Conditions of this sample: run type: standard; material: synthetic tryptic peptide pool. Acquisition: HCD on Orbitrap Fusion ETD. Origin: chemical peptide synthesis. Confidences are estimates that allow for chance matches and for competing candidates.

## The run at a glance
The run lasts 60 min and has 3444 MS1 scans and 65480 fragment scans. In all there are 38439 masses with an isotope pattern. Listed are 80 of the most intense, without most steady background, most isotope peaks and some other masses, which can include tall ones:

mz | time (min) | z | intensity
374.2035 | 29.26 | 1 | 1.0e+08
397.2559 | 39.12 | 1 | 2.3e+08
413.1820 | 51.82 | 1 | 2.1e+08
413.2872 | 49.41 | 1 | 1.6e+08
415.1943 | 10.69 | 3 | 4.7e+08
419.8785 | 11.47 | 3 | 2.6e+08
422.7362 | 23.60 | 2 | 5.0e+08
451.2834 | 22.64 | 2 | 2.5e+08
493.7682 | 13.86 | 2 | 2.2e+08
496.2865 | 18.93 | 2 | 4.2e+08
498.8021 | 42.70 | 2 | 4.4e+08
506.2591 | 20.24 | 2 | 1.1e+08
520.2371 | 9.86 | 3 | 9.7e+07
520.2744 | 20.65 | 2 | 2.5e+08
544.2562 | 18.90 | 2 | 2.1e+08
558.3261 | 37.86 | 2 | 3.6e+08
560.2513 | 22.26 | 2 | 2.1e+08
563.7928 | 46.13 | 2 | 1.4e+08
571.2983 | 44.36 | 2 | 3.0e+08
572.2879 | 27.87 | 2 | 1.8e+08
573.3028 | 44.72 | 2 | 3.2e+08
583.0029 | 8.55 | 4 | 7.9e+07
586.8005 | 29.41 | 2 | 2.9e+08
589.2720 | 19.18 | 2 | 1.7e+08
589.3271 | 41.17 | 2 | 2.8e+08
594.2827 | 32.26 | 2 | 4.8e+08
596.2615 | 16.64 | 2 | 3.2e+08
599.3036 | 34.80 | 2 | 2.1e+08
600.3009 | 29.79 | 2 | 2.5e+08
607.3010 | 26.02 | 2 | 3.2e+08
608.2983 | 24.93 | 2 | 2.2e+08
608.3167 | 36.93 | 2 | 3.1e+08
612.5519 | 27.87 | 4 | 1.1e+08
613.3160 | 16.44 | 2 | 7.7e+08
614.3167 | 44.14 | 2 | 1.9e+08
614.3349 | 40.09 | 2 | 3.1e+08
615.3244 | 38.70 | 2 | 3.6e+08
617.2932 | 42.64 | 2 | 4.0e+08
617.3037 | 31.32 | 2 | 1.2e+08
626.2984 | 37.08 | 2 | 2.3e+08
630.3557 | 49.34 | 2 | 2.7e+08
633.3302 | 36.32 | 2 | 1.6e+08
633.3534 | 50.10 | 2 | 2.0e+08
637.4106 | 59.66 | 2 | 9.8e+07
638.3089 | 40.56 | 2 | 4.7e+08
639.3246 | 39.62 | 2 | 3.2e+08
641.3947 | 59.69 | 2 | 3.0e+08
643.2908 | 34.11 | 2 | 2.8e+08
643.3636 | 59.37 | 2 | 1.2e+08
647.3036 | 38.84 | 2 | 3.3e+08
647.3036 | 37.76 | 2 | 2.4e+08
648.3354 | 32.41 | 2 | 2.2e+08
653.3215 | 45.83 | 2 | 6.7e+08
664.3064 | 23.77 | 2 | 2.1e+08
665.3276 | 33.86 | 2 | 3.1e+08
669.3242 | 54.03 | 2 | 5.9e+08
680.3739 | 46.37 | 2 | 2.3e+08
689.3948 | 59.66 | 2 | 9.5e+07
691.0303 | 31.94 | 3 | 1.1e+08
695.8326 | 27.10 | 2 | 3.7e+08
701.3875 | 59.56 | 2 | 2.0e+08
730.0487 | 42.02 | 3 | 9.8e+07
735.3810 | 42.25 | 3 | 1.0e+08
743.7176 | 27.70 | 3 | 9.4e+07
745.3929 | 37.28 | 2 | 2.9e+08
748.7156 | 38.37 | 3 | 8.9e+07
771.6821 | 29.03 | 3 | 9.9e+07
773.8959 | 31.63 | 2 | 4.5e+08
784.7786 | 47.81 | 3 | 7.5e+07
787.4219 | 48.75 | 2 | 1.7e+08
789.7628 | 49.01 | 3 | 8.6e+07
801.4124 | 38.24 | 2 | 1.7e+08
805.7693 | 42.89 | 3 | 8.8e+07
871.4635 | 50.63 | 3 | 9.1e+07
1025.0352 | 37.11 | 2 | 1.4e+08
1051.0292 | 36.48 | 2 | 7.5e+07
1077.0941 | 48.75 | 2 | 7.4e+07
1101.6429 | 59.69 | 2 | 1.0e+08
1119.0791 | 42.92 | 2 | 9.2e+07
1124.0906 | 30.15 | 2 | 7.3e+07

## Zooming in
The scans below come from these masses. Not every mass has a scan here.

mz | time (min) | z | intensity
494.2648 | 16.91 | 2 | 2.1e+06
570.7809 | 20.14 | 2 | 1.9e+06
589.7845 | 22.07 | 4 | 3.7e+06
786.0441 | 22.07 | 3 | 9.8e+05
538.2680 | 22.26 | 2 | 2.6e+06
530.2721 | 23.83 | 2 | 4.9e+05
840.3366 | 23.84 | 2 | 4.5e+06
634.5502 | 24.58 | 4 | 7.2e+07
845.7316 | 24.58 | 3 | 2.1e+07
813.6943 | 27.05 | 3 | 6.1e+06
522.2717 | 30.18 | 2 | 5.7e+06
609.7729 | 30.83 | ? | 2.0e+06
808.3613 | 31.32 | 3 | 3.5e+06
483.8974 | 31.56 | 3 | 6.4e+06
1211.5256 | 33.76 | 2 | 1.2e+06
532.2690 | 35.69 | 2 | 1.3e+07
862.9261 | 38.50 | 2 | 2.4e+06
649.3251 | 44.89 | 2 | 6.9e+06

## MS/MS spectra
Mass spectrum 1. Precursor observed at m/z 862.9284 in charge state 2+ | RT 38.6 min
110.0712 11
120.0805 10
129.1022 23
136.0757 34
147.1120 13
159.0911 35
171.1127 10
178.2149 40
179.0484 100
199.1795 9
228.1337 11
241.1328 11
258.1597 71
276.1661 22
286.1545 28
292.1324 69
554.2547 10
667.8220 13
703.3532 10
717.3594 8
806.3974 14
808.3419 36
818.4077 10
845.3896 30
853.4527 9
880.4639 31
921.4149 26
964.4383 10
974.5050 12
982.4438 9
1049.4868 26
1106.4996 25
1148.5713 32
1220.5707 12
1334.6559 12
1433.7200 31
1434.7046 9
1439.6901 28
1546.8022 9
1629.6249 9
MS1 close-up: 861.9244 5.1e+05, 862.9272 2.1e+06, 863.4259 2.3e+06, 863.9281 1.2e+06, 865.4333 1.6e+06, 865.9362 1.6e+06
Peptide matches:
1) WVSSLAVHPAGDNVIC(cam) - strong, 90%
Explained peaks: 179.0484 (y1+) | 258.1597 (a2+) | 292.1324 (y2+) | 159.0911 (imm. W) | 1433.7200 (b14+) | 880.4639 (b8+) | 845.3896 (y8+) | 1439.6901 (y14+) | 286.1545 (b2+) | 667.8220 (b13++) | 1334.6559 (b13+) | 110.0712 (imm. H) | 554.2547 (internal PAGDNV) | 964.4383 (y9-H2O+) | 171.1127 (internal AV) | 982.4438 (y9+) | 1434.7046 (b14+ iso1) | 1546.8022 (b15+) | 717.3594 (b14++)

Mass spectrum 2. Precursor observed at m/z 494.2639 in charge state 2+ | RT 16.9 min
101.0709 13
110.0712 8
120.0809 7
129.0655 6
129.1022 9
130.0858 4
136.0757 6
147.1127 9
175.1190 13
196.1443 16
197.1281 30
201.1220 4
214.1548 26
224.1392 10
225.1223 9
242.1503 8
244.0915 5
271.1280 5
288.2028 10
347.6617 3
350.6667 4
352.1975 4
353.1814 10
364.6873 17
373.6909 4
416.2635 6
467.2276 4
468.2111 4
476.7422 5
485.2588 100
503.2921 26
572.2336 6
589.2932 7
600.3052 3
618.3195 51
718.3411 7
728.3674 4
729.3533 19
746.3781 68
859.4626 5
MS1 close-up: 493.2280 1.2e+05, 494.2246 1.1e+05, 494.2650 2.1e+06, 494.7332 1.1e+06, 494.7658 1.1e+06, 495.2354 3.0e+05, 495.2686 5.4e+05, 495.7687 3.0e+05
Peptide matches:
1) QIQDSQLR - very strong, 99%
Explained peaks: 485.2588 (precursor-H2O++) | 746.3781 (y6+) | 618.3195 (y5+) | 503.2921 (y4+) | 214.1548 (a2+) | 729.3533 (y6-NH3+) | 364.6873 (y6-H2O++) | 101.0709 (a1+) | 175.1190 (y1+) | 288.2028 (y2+) | 353.1814 (b3-NH3+) | 224.1392 (b2-H2O+) | 225.1223 (b2-NH3+) | 242.1503 (b2+) | 416.2635 (y3+) | 859.4626 (y7+) | 244.0915 (internal QD) | 467.2276 (b4-H2O+) | 373.6909 (y6++) | 468.2111 (b4-NH3+) | 728.3674 (y6-H2O+) | 352.1975 (b3-H2O+) | 600.3052 (y5-H2O+)

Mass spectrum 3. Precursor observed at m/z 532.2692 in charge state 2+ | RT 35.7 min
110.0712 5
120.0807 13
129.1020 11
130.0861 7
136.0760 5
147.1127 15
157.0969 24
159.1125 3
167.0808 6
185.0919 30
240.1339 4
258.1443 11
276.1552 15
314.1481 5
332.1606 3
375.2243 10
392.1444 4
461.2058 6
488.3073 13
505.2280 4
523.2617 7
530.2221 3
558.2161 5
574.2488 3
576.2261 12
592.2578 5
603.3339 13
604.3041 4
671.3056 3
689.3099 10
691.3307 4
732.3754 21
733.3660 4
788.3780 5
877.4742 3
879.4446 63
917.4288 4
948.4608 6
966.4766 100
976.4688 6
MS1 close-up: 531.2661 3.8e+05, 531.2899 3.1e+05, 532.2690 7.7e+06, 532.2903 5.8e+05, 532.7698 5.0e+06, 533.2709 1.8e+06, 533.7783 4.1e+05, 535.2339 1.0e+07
Peptide matches:
1) PSFEDLVEK - very strong, 99%
Explained peaks: 966.4766 (y8+) | 879.4446 (y7+) | 185.0919 (b2+) | 157.0969 (a2+) | 732.3754 (y6+) | 147.1127 (y1+) | 276.1552 (y2+) | 603.3339 (y5+) | 488.3073 (y4+) | 120.0807 (imm. F) | 576.2261 (b5+) | 258.1443 (y2-H2O+) | 129.1020 (y1-H2O+) | 375.2243 (y3+) | 689.3099 (b6+) | 130.0861 (y1-NH3+) | 523.2617 (precursor-H2O++) | 948.4608 (y8-H2O+) | 167.0808 (b2-H2O+) | 461.2058 (b4+) | 558.2161 (b5-H2O+) | 314.1481 (b3-H2O+) | 788.3780 (b7+) | 392.1444 (internal FED) | 917.4288 (b8+) | 505.2280 (internal FEDL) | 332.1606 (b3+) | 671.3056 (b6-H2O+)

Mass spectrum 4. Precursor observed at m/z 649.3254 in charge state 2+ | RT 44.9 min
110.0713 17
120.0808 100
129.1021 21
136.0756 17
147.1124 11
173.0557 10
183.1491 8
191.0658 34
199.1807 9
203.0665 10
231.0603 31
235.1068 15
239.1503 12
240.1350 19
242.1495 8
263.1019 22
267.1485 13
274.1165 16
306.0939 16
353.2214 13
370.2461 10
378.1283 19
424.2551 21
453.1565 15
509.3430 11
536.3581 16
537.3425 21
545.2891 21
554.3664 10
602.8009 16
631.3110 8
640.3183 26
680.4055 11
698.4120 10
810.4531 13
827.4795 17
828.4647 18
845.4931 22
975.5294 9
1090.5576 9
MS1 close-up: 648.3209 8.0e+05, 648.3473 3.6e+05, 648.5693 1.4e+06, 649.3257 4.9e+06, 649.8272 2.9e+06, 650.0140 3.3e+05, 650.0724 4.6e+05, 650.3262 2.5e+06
Peptide matches:
1) QKLALGSFFDDG - very strong, 99%
Explained peaks: 120.0808 (imm. F) | 191.0658 (y2+) | 231.0603 (internal DD) | 640.3183 (precursor-H2O++) | 263.1019 (internal FD) | 845.4931 (b8+) | 537.3425 (b5-NH3+) | 545.2891 (b10-H2O++) | 424.2551 (b4-NH3+) | 240.1350 (b2-NH3+) | 378.1283 (internal FDD) | 828.4647 (b8-NH3+) | 827.4795 (b8-H2O+) | 306.0939 (y3+) | 602.8009 (b11-H2O++) | 536.3581 (b5-H2O+) | 453.1565 (y4+) | 235.1068 (internal SF) | 353.2214 (b3-NH3+) | 239.1503 (b2-H2O+) | 680.4055 (b7-H2O+) | 203.0665 (internal DD-CO) | 370.2461 (b3+) | 554.3664 (b5+) | 698.4120 (b7+) | 173.0557 (y2-H2O+) | 975.5294 (b9-NH3+) | 1090.5576 (b10-NH3+) | 242.1495 (internal ALG)

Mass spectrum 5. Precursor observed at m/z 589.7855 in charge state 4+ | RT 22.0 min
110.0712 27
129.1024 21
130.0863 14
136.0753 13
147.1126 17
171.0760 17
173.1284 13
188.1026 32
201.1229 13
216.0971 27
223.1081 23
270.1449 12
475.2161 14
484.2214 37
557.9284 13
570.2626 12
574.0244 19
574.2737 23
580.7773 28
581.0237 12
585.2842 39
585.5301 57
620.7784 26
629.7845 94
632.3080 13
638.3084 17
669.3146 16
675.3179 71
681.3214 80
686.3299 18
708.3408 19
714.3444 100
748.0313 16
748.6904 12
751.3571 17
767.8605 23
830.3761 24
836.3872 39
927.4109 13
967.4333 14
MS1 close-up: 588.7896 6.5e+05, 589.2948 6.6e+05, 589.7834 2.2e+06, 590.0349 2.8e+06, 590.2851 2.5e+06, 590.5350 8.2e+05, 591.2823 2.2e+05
Peptide matches:
1) NTVEQLHYIPGHHTC(cam)YTASK - very strong, 99%
Explained peaks: 714.3444 (y18+++) | 629.7845 (y11++) | 681.3214 (y17+++) | 585.5301 (precursor-NH3++++) | 836.3872 (y14++) | 585.2842 (precursor-H2O++++) | 484.2214 (y8++) | 188.1026 (a2+) | 216.0971 (b2+) | 110.0712 (imm. H) | 620.7784 (y11-H2O++) | 830.3761 (y7+) | 767.8605 (y13++) | 129.1024 (y1-H2O+) | 708.3408 (b18+++) | 686.3299 (y12++) | 147.1126 (y1+) | 638.3084 (y16+++) | 748.0313 (y19+++) | 130.0863 (y1-NH3+) | 475.2161 (y8-H2O++) | 967.4333 (y8+) | 136.0753 (imm. Y) | 557.9284 (y14+++) | 173.1284 (internal TV-CO) | 201.1229 (internal TV)

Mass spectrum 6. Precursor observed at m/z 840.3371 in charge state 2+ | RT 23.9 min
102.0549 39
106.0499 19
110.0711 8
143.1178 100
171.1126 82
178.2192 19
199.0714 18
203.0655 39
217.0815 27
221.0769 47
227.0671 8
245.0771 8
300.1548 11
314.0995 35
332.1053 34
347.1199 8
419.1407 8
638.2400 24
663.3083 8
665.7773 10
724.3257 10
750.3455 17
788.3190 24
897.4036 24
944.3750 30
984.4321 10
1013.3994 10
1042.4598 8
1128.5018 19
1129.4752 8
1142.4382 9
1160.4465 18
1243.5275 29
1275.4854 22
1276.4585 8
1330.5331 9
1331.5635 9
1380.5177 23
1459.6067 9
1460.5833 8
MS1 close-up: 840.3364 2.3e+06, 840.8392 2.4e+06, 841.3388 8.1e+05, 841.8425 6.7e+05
Peptide matches:
1) GLEPEHSFSGSDSEDS - very strong, 99%
Explained peaks: 143.1178 (a2+) | 171.1126 (b2+) | 221.0769 (y2+) | 203.0655 (y2-H2O+) | 102.0549 (imm. E) | 332.1053 (y3-H2O+) | 1243.5275 (b12+) | 217.0815 (internal SE) | 897.4036 (b8+) | 1380.5177 (y13+) | 1128.5018 (b11+) | 106.0499 (y1+) | 199.0714 (internal SE-H2O) | 750.3455 (b7+) | 300.1548 (b3+) | 665.7773 (b13++) | 984.4321 (b9+) | 1330.5331 (b13+) | 1459.6067 (b14+) | 663.3083 (b6+) | 419.1407 (y4-H2O+) | 245.0771 (internal ED) | 227.0671 (internal ED-H2O) | 347.1199 (internal SGSD) | 110.0711 (imm. H)

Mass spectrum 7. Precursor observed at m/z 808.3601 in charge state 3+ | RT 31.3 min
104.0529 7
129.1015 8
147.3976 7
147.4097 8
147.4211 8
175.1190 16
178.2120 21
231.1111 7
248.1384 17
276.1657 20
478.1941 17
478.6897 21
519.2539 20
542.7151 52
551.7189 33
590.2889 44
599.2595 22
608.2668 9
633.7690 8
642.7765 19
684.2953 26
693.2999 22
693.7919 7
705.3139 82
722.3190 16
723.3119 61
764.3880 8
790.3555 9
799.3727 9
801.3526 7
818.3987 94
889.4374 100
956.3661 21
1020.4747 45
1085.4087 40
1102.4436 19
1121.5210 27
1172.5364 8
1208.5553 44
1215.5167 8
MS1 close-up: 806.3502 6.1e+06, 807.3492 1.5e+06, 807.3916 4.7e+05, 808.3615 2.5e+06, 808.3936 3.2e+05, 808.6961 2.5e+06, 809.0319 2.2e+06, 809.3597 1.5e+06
Peptide matches:
1) QFTGC(cam)HGNAEISTMALDANETR - very strong, 99%
Explained peaks: 889.4374 (y8+) | 818.3987 (y7+) | 705.3139 (y6+) | 542.7151 (b10-H2O++) | 1020.4747 (y9+) | 590.2889 (y5+) | 1208.5553 (y11+) | 1085.4087 (b10-NH3+) | 551.7189 (b10++) | 1121.5210 (y10+) | 599.2595 (b11-H2O++) | 693.2999 (b13-H2O++) | 956.3661 (b9-NH3+) | 478.6897 (b9-NH3++) | 519.2539 (y4+) | 276.1657 (y2+) | 642.7765 (b12-H2O++) | 1102.4436 (b10+) | 478.1941 (b9-H2O++) | 248.1384 (a2+) | 175.1190 (y1+) | 608.2668 (b11++) | 1215.5167 (b11+) | 104.0529 (imm. M) | 693.7919 (b13-NH3++)

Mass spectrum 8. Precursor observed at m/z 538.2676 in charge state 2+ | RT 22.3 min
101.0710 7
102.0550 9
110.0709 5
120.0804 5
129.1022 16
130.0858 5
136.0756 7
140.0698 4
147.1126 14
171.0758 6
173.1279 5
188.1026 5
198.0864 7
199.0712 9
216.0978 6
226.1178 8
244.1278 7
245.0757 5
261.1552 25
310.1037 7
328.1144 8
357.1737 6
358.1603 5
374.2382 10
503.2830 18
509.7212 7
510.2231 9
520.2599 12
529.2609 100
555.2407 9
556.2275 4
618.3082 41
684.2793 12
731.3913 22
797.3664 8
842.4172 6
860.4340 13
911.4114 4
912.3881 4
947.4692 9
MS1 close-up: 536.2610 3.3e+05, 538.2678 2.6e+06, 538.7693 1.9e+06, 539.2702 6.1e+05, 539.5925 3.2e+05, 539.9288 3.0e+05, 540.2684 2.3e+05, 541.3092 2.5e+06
Peptide matches:
1) QSELDEINK - very strong, 99%
Explained peaks: 529.2609 (precursor-H2O++) | 618.3082 (y5+) | 261.1552 (y2+) | 731.3913 (y6+) | 503.2830 (y4+) | 129.1022 (y1-H2O+) | 147.1126 (y1+) | 860.4340 (y7+) | 684.2793 (b6-H2O+) | 374.2382 (y3+) | 102.0550 (imm. E) | 947.4692 (y8+) | 555.2407 (b5-H2O+) | 199.0712 (b2-NH3+) | 328.1144 (b3-NH3+) | 797.3664 (b7-H2O+) | 101.0710 (a1+) | 244.1278 (y2-NH3+) | 198.0864 (b2-H2O+) | 357.1737 (internal EIN) | 216.0978 (b2+) | 842.4172 (y7-H2O+) | 245.0757 (internal DE) | 188.1026 (a2+) | 358.1603 (internal ELD) | 130.0858 (y1-NH3+) | 912.3881 (b8-NH3+) | 556.2275 (b5-NH3+) | 911.4114 (b8-H2O+)

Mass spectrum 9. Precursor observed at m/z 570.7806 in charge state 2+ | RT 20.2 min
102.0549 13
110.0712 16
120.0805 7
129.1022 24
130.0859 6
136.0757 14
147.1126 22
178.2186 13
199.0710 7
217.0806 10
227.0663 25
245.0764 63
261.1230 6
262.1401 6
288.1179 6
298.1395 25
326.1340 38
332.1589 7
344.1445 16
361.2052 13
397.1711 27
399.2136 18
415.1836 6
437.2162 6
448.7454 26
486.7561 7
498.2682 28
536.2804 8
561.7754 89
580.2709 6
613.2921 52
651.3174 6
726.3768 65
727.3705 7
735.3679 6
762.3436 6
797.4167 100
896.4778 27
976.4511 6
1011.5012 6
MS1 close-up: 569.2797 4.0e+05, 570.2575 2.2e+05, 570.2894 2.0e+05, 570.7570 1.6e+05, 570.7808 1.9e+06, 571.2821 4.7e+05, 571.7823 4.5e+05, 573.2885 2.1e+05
Peptide matches:
1) EDVALDHVDK - very strong, 99%
Explained peaks: 797.4167 (y7+) | 561.7754 (precursor-H2O++) | 726.3768 (y6+) | 245.0764 (b2+) | 613.2921 (y5+) | 326.1340 (b3-H2O+) | 498.2682 (y4+) | 397.1711 (b4-H2O+) | 896.4778 (y8+) | 448.7454 (y8++) | 227.0663 (b2-H2O+) | 298.1395 (y5-H2O++) | 129.1022 (y1-H2O+) | 147.1126 (y1+) | 399.2136 (y7++) | 110.0712 (imm. H) | 344.1445 (b3+) | 361.2052 (y3+) | 102.0549 (a1+) | 217.0806 (a2+) | 727.3705 (y6+ iso1) | 415.1836 (b4+) | 262.1401 (y2+) | 762.3436 (b7-H2O+) | 437.2162 (internal ALDH) | 1011.5012 (y9+) | 130.0859 (y1-NH3+) | 976.4511 (b9-H2O+)

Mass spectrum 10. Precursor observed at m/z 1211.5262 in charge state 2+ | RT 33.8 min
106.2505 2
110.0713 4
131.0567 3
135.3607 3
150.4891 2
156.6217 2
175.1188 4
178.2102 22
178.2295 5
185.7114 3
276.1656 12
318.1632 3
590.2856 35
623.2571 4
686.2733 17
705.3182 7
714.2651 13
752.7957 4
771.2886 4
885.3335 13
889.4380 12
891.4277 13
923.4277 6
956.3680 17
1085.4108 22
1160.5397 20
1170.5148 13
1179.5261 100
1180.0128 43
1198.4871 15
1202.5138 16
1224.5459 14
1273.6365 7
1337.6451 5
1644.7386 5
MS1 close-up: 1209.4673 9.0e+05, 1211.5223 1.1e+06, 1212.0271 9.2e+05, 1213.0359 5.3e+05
Relative to scan 7, the neutral mass is about 1.02 Da lighter. Recurring here: scan 7's y1+, y2+, y5+, y6+ and y8+.
Peptide matches:
1) (pyro)-QFTGC(cam)HGNAEISTM(ox)ALDANETR - very strong, 99%
Explained peaks: 1179.5261 (precursor-CH4SO++) | 1180.0128 (precursor-CH4SO++ iso1) | 590.2856 (y5+) | 1085.4108 (b10+) | 1160.5397 (y11-CH4SO+) | 956.3680 (b9+) | 686.2733 (a6+) | 1202.5138 (precursor-H2O++) | 1198.4871 (b11+) | 1224.5459 (y11+) | 885.3335 (b8+) | 1170.5148 (a11+) | 714.2651 (b6+) | 891.4277 (y17-CH4SO++) | 276.1656 (y2+) | 889.4380 (y8+) | 1273.6365 (y12-CH4SO+) | 705.3182 (y6+) | 923.4277 (y17++) | 1337.6451 (y12+) | 110.0713 (imm. H) | 771.2886 (b7+) | 175.1188 (y1+)

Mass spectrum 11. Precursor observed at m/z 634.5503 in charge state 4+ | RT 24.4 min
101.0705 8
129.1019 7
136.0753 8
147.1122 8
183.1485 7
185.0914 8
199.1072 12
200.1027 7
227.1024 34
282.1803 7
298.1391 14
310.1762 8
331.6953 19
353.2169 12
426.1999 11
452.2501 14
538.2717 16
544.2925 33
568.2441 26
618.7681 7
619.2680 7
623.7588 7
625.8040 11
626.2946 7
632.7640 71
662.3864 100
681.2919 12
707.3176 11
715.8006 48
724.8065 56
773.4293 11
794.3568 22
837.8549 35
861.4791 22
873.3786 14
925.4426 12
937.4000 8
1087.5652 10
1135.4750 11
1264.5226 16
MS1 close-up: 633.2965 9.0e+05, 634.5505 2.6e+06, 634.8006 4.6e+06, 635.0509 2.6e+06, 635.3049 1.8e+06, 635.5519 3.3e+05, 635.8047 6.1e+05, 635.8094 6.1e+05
Peptide matches:
1) YSRHYSPEDEPSPEAQPIAAYK - very strong, 99%
Explained peaks: 662.3864 (y6+) | 632.7640 (b10++) | 724.8065 (b12++) | 715.8006 (b12-H2O++) | 837.8549 (b14++) | 227.1024 (internal PE) | 544.2925 (y10++) | 568.2441 (b9++) | 794.3568 (b6+) | 861.4791 (y8+) | 331.6953 (y6++) | 1264.5226 (b10+) | 298.1391 (internal PEA) | 873.3786 (b15++) | 452.2501 (y4+) | 681.2919 (b11++) | 199.1072 (internal PE-CO) | 353.2169 (internal PIAA) | 1135.4750 (b9+) | 426.1999 (internal PEAQ) | 707.3176 (b5+) | 1087.5652 (y10+) | 101.0705 (imm. Q) | 147.1122 (y1+) | 937.4000 (b16++) | 136.0753 (imm. Y) | 310.1762 (y2+) | 185.0914 (internal SP) | 200.1027 (internal AQ) | 129.1019 (y1-H2O+) | 282.1803 (internal PIA) | 623.7588 (b10-H2O++)

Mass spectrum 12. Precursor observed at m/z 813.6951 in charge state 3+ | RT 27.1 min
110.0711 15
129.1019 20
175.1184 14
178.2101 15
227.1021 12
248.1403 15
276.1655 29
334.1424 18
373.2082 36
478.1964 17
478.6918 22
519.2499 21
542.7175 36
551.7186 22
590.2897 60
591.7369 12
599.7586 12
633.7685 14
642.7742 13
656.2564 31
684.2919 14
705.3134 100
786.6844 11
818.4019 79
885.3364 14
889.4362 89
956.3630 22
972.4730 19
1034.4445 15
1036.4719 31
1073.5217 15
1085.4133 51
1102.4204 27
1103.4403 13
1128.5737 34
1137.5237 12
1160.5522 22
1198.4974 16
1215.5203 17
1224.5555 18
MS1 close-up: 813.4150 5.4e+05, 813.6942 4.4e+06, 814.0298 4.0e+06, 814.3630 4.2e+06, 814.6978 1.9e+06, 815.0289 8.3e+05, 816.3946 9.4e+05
Relative to scan 7, the neutral mass is about 16.01 Da heavier. Recurring here: scan 7's b11+, y1+, y2+, y4+, y5+, y6+, y7+ and y8+. Moved by the same mass: that scan's y9+ to 1036.4719, y10+ to 1137.5237, y11+ to 1224.5555.
Peptide matches:
1) QFTGC(cam)HGNAEISTM(ox)ALDANETR - very strong, 99%
Explained peaks: 705.3134 (y6+) | 889.4362 (y8+) | 818.4019 (y7+) | 590.2897 (y5+) | 1085.4133 (b10-NH3+) | 542.7175 (b10-H2O++) | 1036.4719 (y9+) | 276.1655 (y2+) | 1102.4204 (b10+) | 551.7186 (b10++) | 1160.5522 (y11-CH4SO+) | 478.6918 (b9-NH3++) | 956.3630 (b9-NH3+) | 519.2499 (y4+) | 972.4730 (y9-CH4SO+) | 1224.5555 (y11+) | 1215.5203 (b11+) | 478.1964 (b9-H2O++) | 1198.4974 (b11-NH3+) | 248.1403 (a2+) | 110.0711 (imm. H) | 1073.5217 (y10-CH4SO+) | 885.3364 (b8-NH3+) | 175.1184 (y1+) | 642.7742 (b12-H2O++) | 1103.4403 (b10+ iso1) | 599.7586 (b11-NH3++) | 1137.5237 (y10+)

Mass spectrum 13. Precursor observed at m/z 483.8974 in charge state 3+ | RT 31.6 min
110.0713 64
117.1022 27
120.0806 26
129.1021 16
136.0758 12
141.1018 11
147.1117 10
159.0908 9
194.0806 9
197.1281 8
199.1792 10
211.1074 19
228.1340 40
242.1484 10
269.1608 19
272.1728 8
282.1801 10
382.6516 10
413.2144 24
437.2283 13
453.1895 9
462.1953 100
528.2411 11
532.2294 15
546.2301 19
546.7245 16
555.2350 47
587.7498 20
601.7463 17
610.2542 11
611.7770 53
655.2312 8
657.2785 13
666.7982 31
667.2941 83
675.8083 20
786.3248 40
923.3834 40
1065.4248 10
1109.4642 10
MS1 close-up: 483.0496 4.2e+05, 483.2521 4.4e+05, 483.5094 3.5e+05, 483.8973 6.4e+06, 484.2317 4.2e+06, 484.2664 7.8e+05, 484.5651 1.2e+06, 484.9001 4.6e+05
Peptide matches:
1) VQLWHEEDSGHL - very strong, 99%
Explained peaks: 462.1953 (y8++) | 667.2941 (y11-NH3++) | 110.0713 (imm. H) | 611.7770 (y10++) | 555.2350 (y9++) | 923.3834 (y8+) | 786.3248 (y7+) | 228.1340 (b2+) | 666.7982 (y11-H2O++) | 413.2144 (y4+) | 675.8083 (y11++) | 269.1608 (y2+) | 211.1074 (b2-NH3+) | 546.2301 (y9-H2O++) | 546.7245 (y9-H2O++ iso1) | 437.2283 (internal LWH) | 657.2785 (y6+) | 528.2411 (y5+) | 242.1484 (internal QL) | 1109.4642 (y9+) | 453.1895 (y8-H2O++) | 159.0908 (imm. W)

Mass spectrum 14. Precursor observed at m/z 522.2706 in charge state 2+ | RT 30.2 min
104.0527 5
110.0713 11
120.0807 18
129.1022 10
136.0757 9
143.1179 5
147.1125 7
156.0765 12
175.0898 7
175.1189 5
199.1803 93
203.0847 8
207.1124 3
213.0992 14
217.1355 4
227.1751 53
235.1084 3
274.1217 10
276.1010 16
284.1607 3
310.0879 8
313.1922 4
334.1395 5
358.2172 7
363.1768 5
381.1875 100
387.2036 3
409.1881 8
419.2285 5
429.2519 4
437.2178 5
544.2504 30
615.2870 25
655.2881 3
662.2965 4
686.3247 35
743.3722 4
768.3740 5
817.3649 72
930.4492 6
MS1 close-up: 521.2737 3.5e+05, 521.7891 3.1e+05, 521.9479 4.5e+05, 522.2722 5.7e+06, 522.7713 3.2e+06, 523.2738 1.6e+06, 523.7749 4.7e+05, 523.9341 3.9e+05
Peptide matches:
1) IIMAAYPAGH - very strong, 99%
Explained peaks: 381.1875 (y4+) | 199.1803 (a2+) | 817.3649 (y8+) | 227.1751 (b2+) | 686.3247 (y7+) | 544.2504 (y5+) | 615.2870 (y6+) | 213.0992 (y2+) | 156.0765 (y1+) | 110.0713 (imm. H) | 274.1217 (internal MAA) | 136.0757 (imm. Y) | 409.1881 (y8++) | 203.0847 (internal MA) | 358.2172 (b3+) | 175.0898 (internal MA-CO) | 930.4492 (y9+) | 363.1768 (y4-H2O+) | 104.0527 (imm. M) | 429.2519 (b4+) | 235.1084 (internal AY) | 207.1124 (internal AY-CO) | 387.2036 (internal IMAA)

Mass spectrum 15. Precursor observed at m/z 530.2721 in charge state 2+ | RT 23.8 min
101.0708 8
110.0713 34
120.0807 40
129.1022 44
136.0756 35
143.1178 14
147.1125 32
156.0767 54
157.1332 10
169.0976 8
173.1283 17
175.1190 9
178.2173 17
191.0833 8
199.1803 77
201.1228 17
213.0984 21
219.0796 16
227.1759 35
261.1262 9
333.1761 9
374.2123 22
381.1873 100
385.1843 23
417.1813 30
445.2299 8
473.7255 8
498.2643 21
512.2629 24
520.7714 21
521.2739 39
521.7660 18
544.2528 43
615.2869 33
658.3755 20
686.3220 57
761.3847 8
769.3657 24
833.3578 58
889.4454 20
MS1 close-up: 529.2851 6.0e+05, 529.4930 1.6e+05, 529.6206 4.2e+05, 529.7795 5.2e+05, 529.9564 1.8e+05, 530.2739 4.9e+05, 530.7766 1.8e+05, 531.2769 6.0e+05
Compared with scan 14, the neutral mass is about 16.00 Da heavier. Shared peaks include scan 14's b2+, y1+, y2+, y4+, y5+, y6+ and y7+. Shifted by that mass, divided by the ion's charge: scan 14's b3+ to 374.2123, y8+ to 833.3578, y8++ to 417.1813.
Peptide matches:
1) IIM(ox)AAYPAGH - strong, 90%
Explained peaks: 381.1873 (y4+) | 199.1803 (a2+) | 833.3578 (y8+) | 686.3220 (y7+) | 156.0767 (y1+) | 544.2528 (y5+) | 227.1759 (b2+) | 136.0756 (imm. Y) | 110.0713 (imm. H) | 615.2869 (y6+) | 417.1813 (y8++) | 769.3657 (y8-CH4SO+) | 385.1843 (y8-CH4SO++) | 374.2123 (b3+) | 498.2643 (precursor-CH4SO++) | 213.0984 (y2+) | 219.0796 (internal M(ox)A) | 261.1262 (internal IM(ox)) | 473.7255 (y9++) | 169.0976 (internal PA) | 191.0833 (internal M(ox)A-CO)

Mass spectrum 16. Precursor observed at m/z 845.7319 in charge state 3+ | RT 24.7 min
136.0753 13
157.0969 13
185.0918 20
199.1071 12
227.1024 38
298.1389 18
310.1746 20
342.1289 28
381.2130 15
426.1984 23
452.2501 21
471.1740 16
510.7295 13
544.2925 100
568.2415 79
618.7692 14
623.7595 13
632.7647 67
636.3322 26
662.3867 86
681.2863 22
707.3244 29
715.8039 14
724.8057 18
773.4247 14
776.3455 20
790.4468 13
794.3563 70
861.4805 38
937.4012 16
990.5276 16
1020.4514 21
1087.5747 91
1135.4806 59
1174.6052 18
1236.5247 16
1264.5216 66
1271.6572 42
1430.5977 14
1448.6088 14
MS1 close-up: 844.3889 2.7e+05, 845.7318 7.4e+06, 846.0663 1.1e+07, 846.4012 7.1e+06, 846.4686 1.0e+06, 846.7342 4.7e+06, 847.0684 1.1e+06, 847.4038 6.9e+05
The same neutral mass as scan 11, in a different charge state and at about the same time. Recurring here: scan 11's b12++, b16++, y2+, y4+, y6+, y8+, y10+ and y10++.
Peptide matches:
1) YSRHYSPEDEPSPEAQPIAAYK - very strong, 99%
Explained peaks: 544.2925 (y10++) | 1087.5747 (y10+) | 662.3867 (y6+) | 568.2415 (b9++) | 794.3563 (b6+) | 632.7647 (b10++) | 1264.5216 (b10+) | 1135.4806 (b9+) | 1271.6572 (y12+) | 227.1024 (internal PE) | 861.4805 (y8+) | 707.3244 (b5+) | 342.1289 (internal PED) | 636.3322 (y12++) | 426.1984 (internal PEAQ) | 681.2863 (b11++) | 1020.4514 (b8+) | 452.2501 (y4+) | 776.3455 (b6-H2O+) | 185.0918 (internal SP) | 310.1746 (y2+) | 724.8057 (b12++) | 1174.6052 (y11+) | 298.1389 (internal PEA) | 1236.5247 (a10+) | 471.1740 (internal PEDE) | 937.4012 (b16++) | 990.5276 (y9+) | 381.2130 (y3+) | 1430.5977 (b12-H2O+) | 773.4247 (y7-NH3+) | 715.8039 (b12-H2O++) | 1448.6088 (b12+) | 157.0969 (internal SP-CO) | 136.0753 (imm. Y) | 510.7295 (b8++) | 623.7595 (b10-H2O++) | 790.4468 (y7+) | 199.1071 (internal PE-CO)

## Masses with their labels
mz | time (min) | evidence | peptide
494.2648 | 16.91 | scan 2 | QIQDSQLR
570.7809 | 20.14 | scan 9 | EDVALDHVDK
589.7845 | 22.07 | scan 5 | NTVEQLHYIPGHHTC(cam)YTASK
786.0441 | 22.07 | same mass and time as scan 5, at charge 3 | NTVEQLHYIPGHHTC(cam)YTASK
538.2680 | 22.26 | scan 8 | QSELDEINK
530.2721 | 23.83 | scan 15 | IIM(ox)AAYPAGH
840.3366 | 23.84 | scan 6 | GLEPEHSFSGSDSEDS
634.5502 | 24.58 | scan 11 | YSRHYSPEDEPSPEAQPIAAYK
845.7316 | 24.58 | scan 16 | YSRHYSPEDEPSPEAQPIAAYK
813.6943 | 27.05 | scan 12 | QFTGC(cam)HGNAEISTM(ox)ALDANETR
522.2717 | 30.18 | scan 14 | IIMAAYPAGH
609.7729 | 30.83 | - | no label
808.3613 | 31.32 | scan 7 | QFTGC(cam)HGNAEISTMALDANETR
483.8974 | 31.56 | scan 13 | VQLWHEEDSGHL
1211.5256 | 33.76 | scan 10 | (pyro)-QFTGC(cam)HGNAEISTM(ox)ALDANETR
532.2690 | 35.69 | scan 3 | PSFEDLVEK
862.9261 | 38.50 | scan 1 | WVSSLAVHPAGDNVIC(cam)
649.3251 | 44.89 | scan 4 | QKLALGSFFDDG